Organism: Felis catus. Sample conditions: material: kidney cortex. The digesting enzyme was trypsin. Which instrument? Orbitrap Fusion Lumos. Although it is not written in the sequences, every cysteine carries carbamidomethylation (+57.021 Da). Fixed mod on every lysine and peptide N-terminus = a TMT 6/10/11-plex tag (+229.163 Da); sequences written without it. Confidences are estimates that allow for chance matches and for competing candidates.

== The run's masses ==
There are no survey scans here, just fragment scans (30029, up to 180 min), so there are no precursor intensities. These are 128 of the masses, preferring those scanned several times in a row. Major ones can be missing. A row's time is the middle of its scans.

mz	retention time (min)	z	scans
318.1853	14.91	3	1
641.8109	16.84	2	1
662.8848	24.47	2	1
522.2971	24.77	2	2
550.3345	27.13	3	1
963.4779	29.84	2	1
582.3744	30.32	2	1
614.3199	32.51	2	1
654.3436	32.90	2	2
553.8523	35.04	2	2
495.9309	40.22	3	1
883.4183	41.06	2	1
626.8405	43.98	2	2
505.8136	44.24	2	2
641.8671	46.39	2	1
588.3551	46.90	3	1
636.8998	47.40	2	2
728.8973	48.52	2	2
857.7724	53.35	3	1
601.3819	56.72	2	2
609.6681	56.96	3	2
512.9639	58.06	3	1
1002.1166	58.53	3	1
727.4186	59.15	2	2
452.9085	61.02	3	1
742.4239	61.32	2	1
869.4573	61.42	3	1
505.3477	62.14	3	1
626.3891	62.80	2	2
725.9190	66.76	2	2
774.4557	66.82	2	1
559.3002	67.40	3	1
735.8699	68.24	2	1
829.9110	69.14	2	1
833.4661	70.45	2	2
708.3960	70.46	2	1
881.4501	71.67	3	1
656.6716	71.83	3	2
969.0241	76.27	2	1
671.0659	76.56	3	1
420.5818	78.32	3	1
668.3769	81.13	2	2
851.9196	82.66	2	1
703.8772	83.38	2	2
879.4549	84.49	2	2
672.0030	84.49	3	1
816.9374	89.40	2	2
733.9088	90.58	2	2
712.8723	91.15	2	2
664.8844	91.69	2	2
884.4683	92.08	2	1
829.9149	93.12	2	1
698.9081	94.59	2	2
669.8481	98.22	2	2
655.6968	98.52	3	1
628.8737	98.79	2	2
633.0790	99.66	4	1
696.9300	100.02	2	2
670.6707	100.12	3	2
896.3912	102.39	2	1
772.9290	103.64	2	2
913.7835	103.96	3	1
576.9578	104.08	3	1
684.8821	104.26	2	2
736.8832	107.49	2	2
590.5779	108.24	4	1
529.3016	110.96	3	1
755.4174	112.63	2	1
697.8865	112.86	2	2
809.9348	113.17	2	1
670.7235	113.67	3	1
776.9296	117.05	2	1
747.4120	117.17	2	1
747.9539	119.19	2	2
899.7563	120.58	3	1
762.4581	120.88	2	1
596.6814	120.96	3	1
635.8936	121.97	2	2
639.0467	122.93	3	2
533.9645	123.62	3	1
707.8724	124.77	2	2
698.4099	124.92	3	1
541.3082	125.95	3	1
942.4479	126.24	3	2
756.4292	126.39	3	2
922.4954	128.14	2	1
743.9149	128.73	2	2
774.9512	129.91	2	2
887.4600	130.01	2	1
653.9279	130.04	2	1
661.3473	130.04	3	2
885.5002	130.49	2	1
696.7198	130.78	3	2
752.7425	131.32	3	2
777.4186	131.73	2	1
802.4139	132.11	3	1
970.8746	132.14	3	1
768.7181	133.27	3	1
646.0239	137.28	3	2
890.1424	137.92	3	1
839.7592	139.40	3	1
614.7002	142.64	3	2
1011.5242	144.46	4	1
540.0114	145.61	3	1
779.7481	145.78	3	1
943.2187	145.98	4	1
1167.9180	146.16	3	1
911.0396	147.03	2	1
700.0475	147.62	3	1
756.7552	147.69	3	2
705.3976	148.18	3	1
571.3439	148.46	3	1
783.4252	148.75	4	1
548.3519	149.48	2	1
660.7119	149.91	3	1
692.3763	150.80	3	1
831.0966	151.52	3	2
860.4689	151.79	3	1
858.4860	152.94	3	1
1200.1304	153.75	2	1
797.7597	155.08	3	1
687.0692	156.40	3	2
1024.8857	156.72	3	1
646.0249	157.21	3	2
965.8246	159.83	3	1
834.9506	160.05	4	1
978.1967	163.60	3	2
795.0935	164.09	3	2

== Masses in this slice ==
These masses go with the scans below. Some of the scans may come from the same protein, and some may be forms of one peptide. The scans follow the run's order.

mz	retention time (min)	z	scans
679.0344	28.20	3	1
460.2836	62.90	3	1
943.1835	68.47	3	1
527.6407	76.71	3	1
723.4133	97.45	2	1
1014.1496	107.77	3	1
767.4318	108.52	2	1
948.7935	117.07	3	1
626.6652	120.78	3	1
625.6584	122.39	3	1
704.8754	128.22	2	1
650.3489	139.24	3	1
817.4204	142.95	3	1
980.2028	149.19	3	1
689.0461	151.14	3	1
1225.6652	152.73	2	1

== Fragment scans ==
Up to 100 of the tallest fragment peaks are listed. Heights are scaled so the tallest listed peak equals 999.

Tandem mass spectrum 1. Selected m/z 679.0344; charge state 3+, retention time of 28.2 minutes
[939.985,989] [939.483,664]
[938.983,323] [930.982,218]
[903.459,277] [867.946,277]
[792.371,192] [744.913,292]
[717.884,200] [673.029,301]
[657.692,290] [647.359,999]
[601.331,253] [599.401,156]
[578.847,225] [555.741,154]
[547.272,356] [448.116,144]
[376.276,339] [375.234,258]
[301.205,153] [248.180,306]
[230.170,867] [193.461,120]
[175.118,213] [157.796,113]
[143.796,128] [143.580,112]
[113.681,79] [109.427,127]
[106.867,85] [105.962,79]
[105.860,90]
Rank 1: AMDASSSPTKPETVR - 0.99
Fragment ions: 175.12 y1 | 230.17 tag ion | 301.21 b1 | 375.23 y3 | 547.27 b3 | 578.85 y8 2+ | 601.33 y5 | 673.03 precursor-H2O 3+ | 717.88 b10 2+ | 744.91 y12 2+ | 792.37 b6 | 867.95 y14 2+ | 930.98 b14 2+

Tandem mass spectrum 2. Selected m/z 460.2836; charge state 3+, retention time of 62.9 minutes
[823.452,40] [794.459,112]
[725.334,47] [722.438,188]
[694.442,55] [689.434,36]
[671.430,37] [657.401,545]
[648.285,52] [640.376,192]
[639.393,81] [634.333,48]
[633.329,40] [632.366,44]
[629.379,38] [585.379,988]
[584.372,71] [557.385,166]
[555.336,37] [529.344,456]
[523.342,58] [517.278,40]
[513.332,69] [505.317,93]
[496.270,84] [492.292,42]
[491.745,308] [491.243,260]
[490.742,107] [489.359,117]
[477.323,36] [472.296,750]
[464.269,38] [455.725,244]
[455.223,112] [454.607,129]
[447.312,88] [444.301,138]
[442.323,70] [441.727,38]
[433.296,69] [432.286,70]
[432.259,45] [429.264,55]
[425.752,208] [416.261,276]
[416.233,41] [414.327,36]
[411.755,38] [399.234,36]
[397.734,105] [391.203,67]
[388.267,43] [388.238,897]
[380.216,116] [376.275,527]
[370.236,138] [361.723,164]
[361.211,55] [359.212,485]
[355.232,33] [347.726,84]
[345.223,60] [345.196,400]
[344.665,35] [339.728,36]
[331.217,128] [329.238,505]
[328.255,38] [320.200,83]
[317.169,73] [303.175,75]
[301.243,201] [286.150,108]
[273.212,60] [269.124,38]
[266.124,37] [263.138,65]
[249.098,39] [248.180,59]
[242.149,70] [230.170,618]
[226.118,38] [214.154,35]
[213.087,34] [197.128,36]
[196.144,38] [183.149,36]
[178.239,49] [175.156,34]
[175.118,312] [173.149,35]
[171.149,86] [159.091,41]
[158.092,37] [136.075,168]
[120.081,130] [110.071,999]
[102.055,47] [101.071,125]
Rank 1: ELLHQIIQR - 0.99
Fragment ions: 101.07 Imm-Q | 102.06 Imm-E | 110.07 Imm-H | 158.09 y1-NH3 | 175.12 y1 | 214.15 internal-QI-CO | 230.17 tag ion | 242.15 internal-QI | 266.12 internal-HQ | 286.15 y2-NH3 | 303.18 y2 | 331.22 a1 | 355.23 internal-QII | 359.21 b1 | 361.72 b4 2+ | 397.73 y6 2+ | 399.23 y3-NH3 | 416.26 y3 | 425.75 b5 2+ | 444.30 a2 | 454.61 precursor-NH3 3+ | 472.30 b2 | 492.29 internal-LLHQ | 529.34 y4 | 557.39 a3 | 585.38 b3 | 640.38 y5-NH3 | 657.40 y5 | 694.44 a4 | 722.44 b4 | 794.46 y6

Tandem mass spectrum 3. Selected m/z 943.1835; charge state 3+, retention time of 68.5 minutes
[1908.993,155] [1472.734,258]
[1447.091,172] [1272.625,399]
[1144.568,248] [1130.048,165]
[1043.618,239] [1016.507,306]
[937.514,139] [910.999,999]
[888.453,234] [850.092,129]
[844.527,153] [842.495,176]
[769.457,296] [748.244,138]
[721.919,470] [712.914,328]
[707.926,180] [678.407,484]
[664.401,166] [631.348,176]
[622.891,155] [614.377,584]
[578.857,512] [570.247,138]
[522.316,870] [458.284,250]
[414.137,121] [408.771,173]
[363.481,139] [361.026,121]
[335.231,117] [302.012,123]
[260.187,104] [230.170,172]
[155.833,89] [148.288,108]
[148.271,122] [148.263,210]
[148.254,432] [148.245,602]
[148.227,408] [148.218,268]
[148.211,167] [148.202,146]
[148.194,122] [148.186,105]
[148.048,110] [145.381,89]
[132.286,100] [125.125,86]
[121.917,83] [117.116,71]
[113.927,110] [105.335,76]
Rank 1: KEQAQLAQSLQQQEQASQGLR - 0.99
Fragment ions: 230.17 tag ion | 458.28 b4 2+ | 522.32 b5 2+ | 578.86 b6 2+ | 614.38 b7 2+ | 631.35 y6 | 678.41 b8 2+ | 712.91 b9-H2O 2+ | 721.92 b9 2+ | 769.46 b10-H2O 2+ | 842.50 b11 2+ | 844.53 b3 | 888.45 y8 | 937.51 precursor-NH3 3+ | 1016.51 y9 | 1043.62 b5 | 1144.57 y10 | 1272.63 y11 | 1472.73 y13

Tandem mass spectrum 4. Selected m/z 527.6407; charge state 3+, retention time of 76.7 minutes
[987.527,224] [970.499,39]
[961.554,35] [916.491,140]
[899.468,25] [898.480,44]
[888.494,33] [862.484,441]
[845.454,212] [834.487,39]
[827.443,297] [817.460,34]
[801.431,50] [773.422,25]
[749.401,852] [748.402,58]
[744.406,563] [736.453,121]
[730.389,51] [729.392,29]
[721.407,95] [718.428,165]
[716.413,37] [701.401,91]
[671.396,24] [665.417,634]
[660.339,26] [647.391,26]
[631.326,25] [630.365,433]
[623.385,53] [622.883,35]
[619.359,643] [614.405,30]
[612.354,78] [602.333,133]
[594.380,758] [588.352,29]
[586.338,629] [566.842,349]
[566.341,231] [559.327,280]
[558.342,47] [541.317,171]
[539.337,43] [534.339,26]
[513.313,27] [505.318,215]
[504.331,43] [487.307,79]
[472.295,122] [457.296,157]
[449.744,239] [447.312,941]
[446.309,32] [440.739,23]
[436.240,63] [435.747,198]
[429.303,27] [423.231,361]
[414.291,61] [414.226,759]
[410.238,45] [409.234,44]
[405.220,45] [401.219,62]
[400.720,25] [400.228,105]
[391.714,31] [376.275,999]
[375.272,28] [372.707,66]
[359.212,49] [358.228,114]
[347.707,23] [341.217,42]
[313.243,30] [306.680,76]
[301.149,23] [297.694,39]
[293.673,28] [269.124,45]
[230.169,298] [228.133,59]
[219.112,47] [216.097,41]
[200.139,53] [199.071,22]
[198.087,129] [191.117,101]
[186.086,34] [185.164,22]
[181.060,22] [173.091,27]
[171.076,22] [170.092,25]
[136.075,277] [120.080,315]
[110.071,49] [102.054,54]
Rank 1: ELSANTAAFAK - 0.99
Fragment ions: 102.05 Imm-E | 120.08 Imm-F | 173.09 internal-TA | 186.09 internal-AN | 191.12 internal-AF-CO | 198.09 internal-NT-H2O | 216.10 internal-NT | 219.11 internal-AF | 230.17 tag ion | 297.69 y3 2+ | 359.21 b1 | 376.28 y1 | 429.30 y2-H2O | 447.31 y2 | 472.30 b2 | 541.32 b3-H2O | 559.33 b3 | 594.38 y3 | 612.35 b4-H2O | 630.37 b4 | 665.42 y4 | 716.41 a5 | 736.45 y5 | 744.41 b5 | 817.46 a6 | 827.44 b6-H2O | 845.45 b6 | 888.49 a7 | 898.48 b7-H2O | 899.47 b7-NH3 | 916.49 b7 | 970.50 b8-NH3 | 987.53 b8

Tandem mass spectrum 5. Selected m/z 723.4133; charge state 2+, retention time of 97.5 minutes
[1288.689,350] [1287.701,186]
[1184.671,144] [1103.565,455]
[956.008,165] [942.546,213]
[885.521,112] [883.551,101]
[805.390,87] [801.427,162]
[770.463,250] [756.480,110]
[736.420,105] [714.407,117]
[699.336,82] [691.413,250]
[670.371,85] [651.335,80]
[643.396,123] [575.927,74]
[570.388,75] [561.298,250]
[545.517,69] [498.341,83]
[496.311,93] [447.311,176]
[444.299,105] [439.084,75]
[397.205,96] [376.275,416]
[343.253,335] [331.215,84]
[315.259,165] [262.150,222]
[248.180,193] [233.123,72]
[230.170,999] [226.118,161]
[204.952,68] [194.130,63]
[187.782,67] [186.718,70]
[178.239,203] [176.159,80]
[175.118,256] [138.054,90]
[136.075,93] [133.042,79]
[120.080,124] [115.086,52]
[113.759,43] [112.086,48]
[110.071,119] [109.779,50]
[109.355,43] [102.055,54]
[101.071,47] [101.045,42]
Rank 1: ITAQLEGLESR - 0.99
Fragment ions: 101.07 Imm-Q | 102.06 Imm-E | 112.09 Imm-R-NH3 | 175.12 y1 | 230.17 tag ion | 262.15 y2 | 315.26 a1 | 343.25 b1 | 444.30 b2 | 561.30 y5 | 643.40 b4 | 714.41 precursor-H2O 2+ | 756.48 b5 | 885.52 b6 | 942.55 b7 | 1103.57 y10 | 1184.67 b9

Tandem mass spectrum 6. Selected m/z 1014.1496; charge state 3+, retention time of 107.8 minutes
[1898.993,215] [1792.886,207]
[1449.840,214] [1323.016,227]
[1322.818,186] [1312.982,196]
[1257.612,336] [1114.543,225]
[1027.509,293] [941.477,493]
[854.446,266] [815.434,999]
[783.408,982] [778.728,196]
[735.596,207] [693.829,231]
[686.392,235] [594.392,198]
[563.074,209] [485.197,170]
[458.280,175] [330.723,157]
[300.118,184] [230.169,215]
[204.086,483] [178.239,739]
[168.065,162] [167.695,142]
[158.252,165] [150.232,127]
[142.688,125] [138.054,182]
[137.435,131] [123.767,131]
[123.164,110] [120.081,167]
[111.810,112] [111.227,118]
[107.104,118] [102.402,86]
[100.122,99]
Rank 1: LDVEEPDSANSSFYSTQSAPASQAGPR - 0.90
Fragment ions: 120.08 Imm-F | 230.17 tag ion | 300.12 internal-PDS | 458.28 b2 | 485.20 internal-PDSAN | 686.39 b4 | 783.41 y8 | 815.43 b5 | 854.45 y9 | 941.48 y10 | 1027.51 b7 | 1114.54 b8 | 1257.61 y13

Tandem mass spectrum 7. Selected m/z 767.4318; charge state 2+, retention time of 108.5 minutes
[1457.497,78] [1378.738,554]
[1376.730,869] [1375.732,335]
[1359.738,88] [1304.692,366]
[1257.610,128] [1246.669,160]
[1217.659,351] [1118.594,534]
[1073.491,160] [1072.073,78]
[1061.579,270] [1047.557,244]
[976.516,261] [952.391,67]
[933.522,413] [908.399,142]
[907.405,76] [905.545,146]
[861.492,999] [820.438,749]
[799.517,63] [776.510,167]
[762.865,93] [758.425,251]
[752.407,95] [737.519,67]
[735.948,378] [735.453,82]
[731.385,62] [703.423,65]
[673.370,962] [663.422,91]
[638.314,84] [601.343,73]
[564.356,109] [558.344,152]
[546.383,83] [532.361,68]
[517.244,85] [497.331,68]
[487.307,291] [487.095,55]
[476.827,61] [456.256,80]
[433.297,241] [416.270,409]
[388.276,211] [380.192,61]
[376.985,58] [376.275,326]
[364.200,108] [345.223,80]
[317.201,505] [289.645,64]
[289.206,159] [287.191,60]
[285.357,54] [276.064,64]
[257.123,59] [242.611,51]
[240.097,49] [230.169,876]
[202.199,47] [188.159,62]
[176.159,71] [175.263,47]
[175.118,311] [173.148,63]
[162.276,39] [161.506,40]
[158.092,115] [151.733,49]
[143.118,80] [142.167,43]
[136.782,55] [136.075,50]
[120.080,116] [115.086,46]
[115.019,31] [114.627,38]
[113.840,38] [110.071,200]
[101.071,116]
Rank 1: SVAADFIQQGIR - 0.99
Fragment ions: 101.07 Imm-Q | 120.08 Imm-F | 158.09 y1-NH3 | 175.12 y1 | 230.17 tag ion | 257.12 internal-QQ | 289.21 a1 | 317.20 b1 | 345.22 y3 | 388.28 a2 | 416.27 b2 | 456.26 y4-NH3 | 487.31 b3 | 558.34 b4 | 601.34 y5 | 673.37 b5 | 758.43 precursor-H2O 2+ | 820.44 b6 | 861.49 y7 | 933.52 b7 | 976.52 y8 | 1047.56 y9 | 1061.58 b8 | 1118.59 y10 | 1217.66 y11 | 1246.67 b10 | 1359.74 b11

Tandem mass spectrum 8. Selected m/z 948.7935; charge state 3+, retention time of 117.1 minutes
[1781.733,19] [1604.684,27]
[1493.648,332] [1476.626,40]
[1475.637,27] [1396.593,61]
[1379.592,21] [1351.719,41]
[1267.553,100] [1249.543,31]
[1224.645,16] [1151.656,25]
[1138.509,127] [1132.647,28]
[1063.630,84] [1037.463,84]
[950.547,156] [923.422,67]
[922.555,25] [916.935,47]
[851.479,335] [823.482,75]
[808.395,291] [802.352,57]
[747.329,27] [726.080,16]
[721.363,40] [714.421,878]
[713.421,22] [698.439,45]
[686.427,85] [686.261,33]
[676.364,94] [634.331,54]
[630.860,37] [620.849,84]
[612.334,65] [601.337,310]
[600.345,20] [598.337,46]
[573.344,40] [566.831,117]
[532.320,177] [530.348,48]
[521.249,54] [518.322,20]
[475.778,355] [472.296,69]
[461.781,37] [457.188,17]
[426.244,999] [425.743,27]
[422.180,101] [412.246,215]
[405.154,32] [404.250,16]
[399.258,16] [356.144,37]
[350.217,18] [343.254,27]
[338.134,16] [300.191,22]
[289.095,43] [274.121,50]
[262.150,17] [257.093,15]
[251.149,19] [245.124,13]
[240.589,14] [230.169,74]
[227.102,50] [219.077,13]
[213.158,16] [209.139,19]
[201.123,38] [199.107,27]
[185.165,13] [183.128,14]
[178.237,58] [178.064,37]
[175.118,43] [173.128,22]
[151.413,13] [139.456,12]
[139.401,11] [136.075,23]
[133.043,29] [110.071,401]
Rank 1: LEELHVLCQPEETNDSSLVCSR - 0.99
Fragment ions: 110.07 Imm-H | 133.04 Imm-C(cam) | 173.13 internal-SL-CO | 175.12 y1 | 185.17 internal-VL-CO | 199.11 internal-PE-CO | 201.12 internal-SL | 213.16 internal-VL | 227.10 internal-PE | 230.17 tag ion | 245.12 y2-NH3 | 251.15 internal-LH | 262.15 y2 | 274.12 internal-LC | 289.10 internal-CQ | 300.19 internal-SLV | 338.13 internal-PEE-H2O | 343.25 b1 | 350.22 internal-LHV | 356.14 internal-PEE | 405.15 y3-NH3 | 422.18 y3 | 426.24 b5 2+ | 457.19 internal-PEET | 472.30 b2 | 475.78 b6 2+ | 521.25 y4 | 532.32 b7 2+ | 573.34 a3 | 601.34 b3 | 612.33 b8 2+ | 634.33 y5 | 676.36 b9 2+ | 686.26 internal-PEETND | 686.43 a4 | 714.42 b4 | 721.36 y6 | 747.33 y13 2+ | 802.35 y14-H2O 2+ | 808.40 y7 | 823.48 a5 | 851.48 b5 | 922.56 a6 | 923.42 y8 | 950.55 b6 | 1037.46 y9 | 1063.63 b7 | 1138.51 y10 | 1249.54 y11-H2O | 1267.55 y11 | 1351.72 b9 | 1396.59 y12 | 1475.64 y13-H2O | 1476.63 y13-NH3 | 1493.65 y13 | 1604.68 y14-NH3 | 1781.73 y15

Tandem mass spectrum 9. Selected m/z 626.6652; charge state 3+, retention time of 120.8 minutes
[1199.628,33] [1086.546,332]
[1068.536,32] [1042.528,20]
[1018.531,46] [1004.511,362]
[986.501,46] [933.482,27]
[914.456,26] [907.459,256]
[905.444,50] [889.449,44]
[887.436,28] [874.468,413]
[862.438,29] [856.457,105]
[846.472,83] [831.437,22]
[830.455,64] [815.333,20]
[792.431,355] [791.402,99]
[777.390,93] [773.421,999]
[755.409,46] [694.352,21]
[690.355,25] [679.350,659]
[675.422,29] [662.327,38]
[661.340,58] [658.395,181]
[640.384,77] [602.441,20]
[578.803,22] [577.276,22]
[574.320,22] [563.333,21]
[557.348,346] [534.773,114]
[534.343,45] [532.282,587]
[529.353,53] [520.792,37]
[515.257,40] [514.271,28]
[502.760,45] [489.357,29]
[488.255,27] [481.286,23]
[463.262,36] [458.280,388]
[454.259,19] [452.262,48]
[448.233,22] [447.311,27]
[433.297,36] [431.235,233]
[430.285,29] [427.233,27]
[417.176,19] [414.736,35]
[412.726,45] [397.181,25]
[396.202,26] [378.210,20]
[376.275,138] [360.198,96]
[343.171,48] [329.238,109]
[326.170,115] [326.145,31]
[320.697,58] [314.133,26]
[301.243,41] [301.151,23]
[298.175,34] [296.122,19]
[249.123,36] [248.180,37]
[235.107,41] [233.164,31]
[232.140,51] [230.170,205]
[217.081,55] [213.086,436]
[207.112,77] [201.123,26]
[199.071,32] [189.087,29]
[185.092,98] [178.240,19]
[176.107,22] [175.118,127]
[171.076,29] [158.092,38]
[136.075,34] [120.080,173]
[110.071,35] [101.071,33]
Rank 1: VEVTDTPDLFTAQGR - 0.99
Fragment ions: 101.07 Imm-Q | 120.08 Imm-F | 158.09 y1-NH3 | 175.12 y1 | 185.09 internal-PD-CO | 189.09 internal-TD-CO | 199.07 internal-TD-H2O | 201.12 internal-VT | 213.09 internal-PD | 217.08 internal-TD | 230.17 tag ion | 232.14 y2 | 249.12 internal-FT | 296.12 internal-DTP-H2O | 301.15 internal-TAQ | 301.24 a1 | 314.13 internal-DTP | 326.17 internal-PDL | 329.24 b1 | 343.17 y3-NH3 | 360.20 y3 | 430.29 a2 | 431.24 y4 | 458.28 b2 | 502.76 y9 2+ | 514.27 y5-H2O | 515.26 y5-NH3 | 529.35 a3 | 532.28 y5 | 557.35 b3 | 640.38 b4-H2O | 658.40 b4 | 661.34 y6-H2O | 662.33 y6-NH3 | 679.35 y6 | 755.41 b5-H2O | 773.42 b5 | 792.43 y7 | 846.47 a6 | 856.46 b6-H2O | 874.47 b6 | 889.45 y8-H2O | 907.46 y8 | 986.50 y9-H2O | 1004.51 y9 | 1068.54 b8-H2O | 1086.55 b8 | 1199.63 b9

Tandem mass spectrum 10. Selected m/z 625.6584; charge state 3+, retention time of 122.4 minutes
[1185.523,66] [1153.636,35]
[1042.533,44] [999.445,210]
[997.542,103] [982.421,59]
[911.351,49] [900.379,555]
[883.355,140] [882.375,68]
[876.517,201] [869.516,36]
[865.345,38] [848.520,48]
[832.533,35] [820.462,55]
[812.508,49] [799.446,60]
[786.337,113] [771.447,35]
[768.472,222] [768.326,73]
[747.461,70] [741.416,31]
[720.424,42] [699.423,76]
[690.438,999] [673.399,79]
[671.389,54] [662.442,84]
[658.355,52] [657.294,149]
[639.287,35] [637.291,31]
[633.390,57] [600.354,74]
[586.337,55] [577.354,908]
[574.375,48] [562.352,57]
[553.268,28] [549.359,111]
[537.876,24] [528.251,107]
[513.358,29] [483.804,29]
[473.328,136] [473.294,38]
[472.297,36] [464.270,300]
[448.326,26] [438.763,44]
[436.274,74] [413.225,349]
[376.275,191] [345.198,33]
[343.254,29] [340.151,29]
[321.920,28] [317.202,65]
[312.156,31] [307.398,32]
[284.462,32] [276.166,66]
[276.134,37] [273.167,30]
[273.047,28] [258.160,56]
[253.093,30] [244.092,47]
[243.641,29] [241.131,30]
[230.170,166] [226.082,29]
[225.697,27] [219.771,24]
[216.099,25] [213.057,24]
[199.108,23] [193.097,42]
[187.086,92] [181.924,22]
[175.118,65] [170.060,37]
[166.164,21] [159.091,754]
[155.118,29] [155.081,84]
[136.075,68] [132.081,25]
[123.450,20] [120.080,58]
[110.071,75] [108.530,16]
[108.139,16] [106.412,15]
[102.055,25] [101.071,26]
Rank 1: SFLIWVNEEDHTR - 0.99
Fragment ions: 102.06 Imm-E | 110.07 Imm-H | 120.08 Imm-F | 159.09 Imm-W | 175.12 y1 | 216.10 internal-NE-CO | 226.08 internal-NE-H2O | 230.17 tag ion | 244.09 internal-NE | 253.09 internal-DH | 276.17 y2 | 317.20 b1 | 413.23 y3 | 436.27 a2 | 464.27 b2 | 528.25 y4 | 549.36 a3 | 577.35 b3 | 639.29 y5-H2O | 657.29 y5 | 662.44 a4 | 690.44 b4 | 768.33 y6-H2O | 786.34 y6 | 848.52 a5 | 876.52 b5 | 882.38 y7-H2O | 883.36 y7-NH3 | 900.38 y7 | 982.42 y8-NH3 | 999.45 y8 | 1185.52 y9

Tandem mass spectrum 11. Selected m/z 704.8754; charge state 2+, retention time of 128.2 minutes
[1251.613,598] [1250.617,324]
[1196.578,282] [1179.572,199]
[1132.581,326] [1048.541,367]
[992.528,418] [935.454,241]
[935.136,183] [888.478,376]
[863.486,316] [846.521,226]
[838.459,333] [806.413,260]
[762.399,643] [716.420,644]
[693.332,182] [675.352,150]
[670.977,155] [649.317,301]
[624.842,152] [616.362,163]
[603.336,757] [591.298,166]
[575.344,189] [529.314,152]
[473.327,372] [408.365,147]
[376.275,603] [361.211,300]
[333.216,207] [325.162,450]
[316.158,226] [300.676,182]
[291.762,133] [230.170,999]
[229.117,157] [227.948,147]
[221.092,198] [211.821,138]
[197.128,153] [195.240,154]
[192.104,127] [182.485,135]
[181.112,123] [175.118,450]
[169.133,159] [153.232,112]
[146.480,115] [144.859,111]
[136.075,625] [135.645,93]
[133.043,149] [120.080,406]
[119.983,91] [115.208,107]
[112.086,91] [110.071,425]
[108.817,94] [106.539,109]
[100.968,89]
Rank 1: MLELFEQNR - 0.99
Fragment ions: 112.09 Imm-R-NH3 | 120.08 Imm-F | 175.12 y1 | 230.17 tag ion | 333.22 a1 | 361.21 b1 | 575.34 a3 | 603.34 b3 | 693.33 y5 | 716.42 b4 | 806.41 y6 | 863.49 b5 | 935.45 y7 | 992.53 b6 | 1048.54 y8

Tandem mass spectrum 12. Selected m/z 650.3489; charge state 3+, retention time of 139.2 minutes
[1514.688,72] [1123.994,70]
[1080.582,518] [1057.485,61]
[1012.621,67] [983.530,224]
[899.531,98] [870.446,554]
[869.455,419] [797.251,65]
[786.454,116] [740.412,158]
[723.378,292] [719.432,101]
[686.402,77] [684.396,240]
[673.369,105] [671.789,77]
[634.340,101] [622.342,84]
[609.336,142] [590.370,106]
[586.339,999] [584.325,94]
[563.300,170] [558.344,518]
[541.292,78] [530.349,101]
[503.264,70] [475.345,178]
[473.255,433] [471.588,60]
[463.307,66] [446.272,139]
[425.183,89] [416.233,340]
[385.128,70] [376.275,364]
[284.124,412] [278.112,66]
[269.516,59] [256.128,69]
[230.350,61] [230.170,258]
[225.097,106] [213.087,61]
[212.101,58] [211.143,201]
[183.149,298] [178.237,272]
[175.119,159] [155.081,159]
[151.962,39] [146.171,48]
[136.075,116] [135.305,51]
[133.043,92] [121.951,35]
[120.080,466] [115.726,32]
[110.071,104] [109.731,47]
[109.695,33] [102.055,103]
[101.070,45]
Rank 1: ADGIPGEPLFNYASIR - 0.99
Fragment ions: 102.06 Imm-E | 120.08 Imm-F | 136.08 Imm-Y | 155.08 internal-PG | 175.12 y1 | 183.15 internal-IP-CO | 211.14 internal-IP | 230.17 tag ion | 278.11 internal-NY | 284.12 internal-PGE | 416.23 b2 | 425.18 internal-FNY | 446.27 y4 | 473.26 b3 | 558.34 a4 | 586.34 b4 | 609.34 y5 | 723.38 y6 | 740.41 b6 | 869.46 b7 | 870.45 y7 | 983.53 y8 | 1080.58 y9

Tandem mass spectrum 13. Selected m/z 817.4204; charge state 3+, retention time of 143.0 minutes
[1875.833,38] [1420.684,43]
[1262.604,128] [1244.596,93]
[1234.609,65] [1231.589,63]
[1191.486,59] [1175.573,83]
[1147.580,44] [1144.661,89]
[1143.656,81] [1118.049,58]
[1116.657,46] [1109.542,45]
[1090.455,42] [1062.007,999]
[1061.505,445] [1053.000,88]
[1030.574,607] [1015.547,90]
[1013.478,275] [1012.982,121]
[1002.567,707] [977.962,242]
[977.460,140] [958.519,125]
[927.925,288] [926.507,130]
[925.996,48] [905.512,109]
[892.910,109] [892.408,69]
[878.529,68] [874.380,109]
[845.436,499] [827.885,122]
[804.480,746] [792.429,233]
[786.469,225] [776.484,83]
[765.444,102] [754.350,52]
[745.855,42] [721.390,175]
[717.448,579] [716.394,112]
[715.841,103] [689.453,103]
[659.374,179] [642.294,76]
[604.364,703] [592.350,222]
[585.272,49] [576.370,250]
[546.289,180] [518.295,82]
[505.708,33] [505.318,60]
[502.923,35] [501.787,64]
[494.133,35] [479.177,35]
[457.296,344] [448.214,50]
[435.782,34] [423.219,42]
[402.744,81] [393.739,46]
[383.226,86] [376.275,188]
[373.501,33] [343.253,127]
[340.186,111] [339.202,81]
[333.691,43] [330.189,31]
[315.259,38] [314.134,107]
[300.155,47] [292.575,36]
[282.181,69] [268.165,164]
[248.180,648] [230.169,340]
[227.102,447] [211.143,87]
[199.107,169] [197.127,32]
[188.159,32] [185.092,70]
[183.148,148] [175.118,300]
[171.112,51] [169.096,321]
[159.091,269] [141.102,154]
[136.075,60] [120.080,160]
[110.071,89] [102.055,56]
Rank 1: CGVIGEIGCSWPLAESEK - 0.99
Fragment ions: 102.06 Imm-E | 159.09 Imm-W | 230.17 tag ion | 282.18 internal-PLA | 300.16 internal-IGE | 376.28 y1 | 501.79 y7 2+ | 505.32 y2 | 518.30 a3 | 546.29 b3 | 592.35 y3 | 659.37 b4 | 716.39 b5 | 721.39 y4 | 792.43 y5 | 845.44 b6 | 905.51 y6 | 958.52 b7 | 1002.57 y7 | 1015.55 b8 | 1147.58 a9 | 1175.57 b9 | 1234.61 a10 | 1244.60 b10-H2O | 1262.60 b10

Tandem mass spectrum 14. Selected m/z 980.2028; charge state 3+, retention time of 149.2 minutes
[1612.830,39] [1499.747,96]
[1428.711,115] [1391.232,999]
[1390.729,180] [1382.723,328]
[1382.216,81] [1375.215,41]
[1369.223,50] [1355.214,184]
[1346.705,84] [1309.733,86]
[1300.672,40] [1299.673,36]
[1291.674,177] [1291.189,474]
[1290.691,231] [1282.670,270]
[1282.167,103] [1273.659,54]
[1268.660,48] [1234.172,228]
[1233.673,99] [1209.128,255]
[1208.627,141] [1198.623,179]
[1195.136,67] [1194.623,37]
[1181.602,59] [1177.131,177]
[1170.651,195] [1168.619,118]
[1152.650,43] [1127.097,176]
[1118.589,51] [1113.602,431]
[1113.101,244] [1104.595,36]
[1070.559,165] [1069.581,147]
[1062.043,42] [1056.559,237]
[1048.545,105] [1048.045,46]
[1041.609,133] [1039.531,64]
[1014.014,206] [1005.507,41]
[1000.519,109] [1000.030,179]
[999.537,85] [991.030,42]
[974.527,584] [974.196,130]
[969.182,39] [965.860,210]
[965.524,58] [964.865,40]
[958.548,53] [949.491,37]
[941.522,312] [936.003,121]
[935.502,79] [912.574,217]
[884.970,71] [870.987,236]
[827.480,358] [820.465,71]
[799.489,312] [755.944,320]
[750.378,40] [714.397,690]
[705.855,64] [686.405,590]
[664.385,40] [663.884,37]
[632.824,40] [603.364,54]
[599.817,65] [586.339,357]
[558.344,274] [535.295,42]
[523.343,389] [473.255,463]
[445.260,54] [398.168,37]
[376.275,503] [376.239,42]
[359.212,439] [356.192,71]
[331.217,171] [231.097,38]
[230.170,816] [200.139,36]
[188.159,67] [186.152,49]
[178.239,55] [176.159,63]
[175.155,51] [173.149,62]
Rank 1: ENLQLNQETEAIREELLYFK - 0.99
Fragment ions: 230.17 tag ion | 231.10 internal-ET | 331.22 a1 | 356.19 internal-NLQ | 359.21 b1 | 376.28 y1 | 445.26 a2 | 473.26 b2 | 523.34 y2 | 558.34 a3 | 586.34 b3 | 663.88 y8 2+ | 664.39 y8 2+ isotope | 686.41 y3 | 714.40 b4 | 755.94 y10 2+ | 799.49 y4 | 820.47 y11 2+ | 827.48 b5 | 870.99 y12 2+ | 884.97 b13 2+ | 912.57 y5 | 935.50 y13 2+ | 936.00 y13 2+ isotope | 941.52 b6 | 949.49 b14 2+ | 974.20 precursor-H2O 3+ | 974.53 precursor-NH3 3+ | 991.03 y14-NH3 2+ | 999.54 y14 2+ | 1000.03 y14 2+ isotope | 1005.51 b15-NH3 2+ | 1014.01 b15 2+ | 1041.61 y6 | 1048.05 y15-NH3 2+ | 1048.55 y15-NH3 2+ isotope | 1056.56 y15 2+ | 1062.04 b16-NH3 2+ | 1069.58 b7 | 1070.56 b16 2+ | 1104.60 y16-NH3 2+ | 1113.10 y16 2+ | 1113.60 y16 2+ isotope | 1118.59 b17-NH3 2+ | 1127.10 b17 2+ | 1152.65 y7-H2O | 1168.62 y17-NH3 2+ | 1170.65 y7 | 1177.13 y17 2+ | 1181.60 b8-NH3 | 1198.62 b8 | 1208.63 b18 2+ | 1209.13 b18 2+ isotope | 1233.67 y18 2+ | 1234.17 y18 2+ isotope | 1273.66 b19-NH3 2+ | 1282.17 b19 2+ | 1282.67 b19 2+ isotope | 1290.69 y19 2+ | 1291.19 y19 2+ isotope | 1299.67 b9 | 1300.67 b9 isotope | 1309.73 y8-NH3 | 1428.71 b10 | 1499.75 b11 | 1612.83 b12

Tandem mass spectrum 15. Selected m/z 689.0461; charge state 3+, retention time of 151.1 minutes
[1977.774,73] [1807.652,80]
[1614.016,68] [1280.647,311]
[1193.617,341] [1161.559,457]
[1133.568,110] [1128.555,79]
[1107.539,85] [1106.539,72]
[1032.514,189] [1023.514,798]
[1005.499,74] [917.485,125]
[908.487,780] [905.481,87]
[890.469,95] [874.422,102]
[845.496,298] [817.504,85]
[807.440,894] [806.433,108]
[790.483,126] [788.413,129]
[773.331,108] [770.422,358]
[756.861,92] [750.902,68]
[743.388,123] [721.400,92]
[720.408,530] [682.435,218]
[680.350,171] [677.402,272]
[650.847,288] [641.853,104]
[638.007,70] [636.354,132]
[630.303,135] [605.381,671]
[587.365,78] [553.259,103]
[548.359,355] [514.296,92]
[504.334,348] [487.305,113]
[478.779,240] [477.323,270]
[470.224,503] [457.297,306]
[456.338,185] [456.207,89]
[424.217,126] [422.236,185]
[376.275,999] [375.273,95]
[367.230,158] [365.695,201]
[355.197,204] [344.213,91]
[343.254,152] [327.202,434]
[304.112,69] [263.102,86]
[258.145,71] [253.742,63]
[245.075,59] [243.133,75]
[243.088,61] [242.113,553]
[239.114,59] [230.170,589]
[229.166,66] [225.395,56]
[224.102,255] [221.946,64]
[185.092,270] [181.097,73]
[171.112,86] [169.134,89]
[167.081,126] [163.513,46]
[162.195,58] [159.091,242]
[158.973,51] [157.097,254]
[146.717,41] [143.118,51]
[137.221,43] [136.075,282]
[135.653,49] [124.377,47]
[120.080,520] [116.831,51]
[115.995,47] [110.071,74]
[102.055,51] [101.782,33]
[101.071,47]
Rank 1: NLPTDFDEILEATK with an M+1 precursor - 0.99
Fragment ions: 102.06 Imm-E | 120.08 Imm-F | 230.17 tag ion | 344.21 b1 | 376.28 y1 | 457.30 b2 | 477.32 y2 | 548.36 y3 | 677.40 y4 | 770.42 b5 | 790.48 y5 | 917.49 b6 | 1032.51 b7 | 1133.57 a8 | 1161.56 b8

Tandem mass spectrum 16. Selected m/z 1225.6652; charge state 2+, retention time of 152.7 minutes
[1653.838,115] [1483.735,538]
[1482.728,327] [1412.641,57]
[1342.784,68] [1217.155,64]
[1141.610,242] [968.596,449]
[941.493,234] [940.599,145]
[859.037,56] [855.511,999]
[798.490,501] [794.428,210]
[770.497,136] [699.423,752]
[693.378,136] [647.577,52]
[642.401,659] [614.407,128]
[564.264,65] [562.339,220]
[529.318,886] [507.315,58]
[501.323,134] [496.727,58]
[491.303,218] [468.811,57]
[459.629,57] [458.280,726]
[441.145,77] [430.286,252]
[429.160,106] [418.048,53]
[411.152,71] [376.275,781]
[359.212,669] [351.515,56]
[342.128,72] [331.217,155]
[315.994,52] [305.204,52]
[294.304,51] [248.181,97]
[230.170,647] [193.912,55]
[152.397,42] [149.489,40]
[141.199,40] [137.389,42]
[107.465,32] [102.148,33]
Rank 1: EVALGVGIPEDSIFTMADK - 0.99
Fragment ions: 230.17 tag ion | 331.22 a1 | 342.13 internal-PED | 359.21 b1 | 376.28 y1 | 429.16 internal-PEDS | 430.29 a2 | 458.28 b2 | 491.30 y2 | 501.32 a3 | 529.32 b3 | 562.34 y3 | 614.41 a4 | 642.40 b4 | 693.38 y4 | 699.42 b5 | 770.50 a6 | 794.43 y5 | 798.49 b6 | 855.51 b7 | 940.60 a8 | 941.49 y6 | 968.60 b8 | 1141.61 y8 | 1217.16 precursor-NH3 2+ | 1482.73 y11 | 1483.74 y11 isotope

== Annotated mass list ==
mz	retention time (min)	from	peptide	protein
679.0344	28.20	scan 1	AMDASSSPTKPETVR	MACF1
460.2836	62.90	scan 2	ELLHQIIQR	TNFAIP8L3
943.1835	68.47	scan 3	KEQAQLAQSLQQQEQASQGLR	NUMA1
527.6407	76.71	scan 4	ELSANTAAFAK	SNX2
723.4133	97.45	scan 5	ITAQLEGLESR	MACF1
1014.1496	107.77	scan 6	LDVEEPDSANSSFYSTQSAPASQAGPR	NUMA1
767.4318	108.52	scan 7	SVAADFIQQGIR	BDH2
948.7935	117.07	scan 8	LEELHVLCQPEETNDSSLVCSR	EOGT
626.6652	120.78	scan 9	VEVTDTPDLFTAQGR	AIG1-type G domain-containing protein (A0ABI8AA77)
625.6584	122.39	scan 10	SFLIWVNEEDHTR	CKMT1B
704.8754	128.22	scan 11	MLELFEQNR	TK2
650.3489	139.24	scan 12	ADGIPGEPLFNYASIR	EOGT
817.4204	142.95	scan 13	CGVIGEIGCSWPLAESEK	PTER
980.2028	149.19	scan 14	ENLQLNQETEAIREELLYFK	PTER
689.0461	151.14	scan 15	NLPTDFDEILEATK with an M+1 precursor	DAB1
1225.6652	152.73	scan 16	EVALGVGIPEDSIFTMADK	AMBP

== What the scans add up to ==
- Scans 1 and 5: 2 peptides of Microtubule actin crosslinking factor 1 (MACF1, A0ABI8AGN4). These scans cover residues 4514-4528 and 5447-5457 of its 7584 residues.
- Scans 3 and 6: 2 peptides of Nuclear mitotic apparatus protein 1 N-terminal hook domain-containing protein (NUMA1, A0ABI8A9V2). These scans cover residues 529-549 and 1830-1856 of its 2124 residues.
- Scans 8 and 12: 2 peptides of EGF domain-specific O-linked N-acetylglucosamine transferase (EOGT, A0ABI7W5S2). These scans cover residues 34-49 and 136-157 of its 535 residues.
- Scans 13 and 14: 2 peptides of N-acetyltaurine hydrolase (PTER, A0ABI7YS32). These scans cover residues 84-103 and 179-196 of its 364 residues.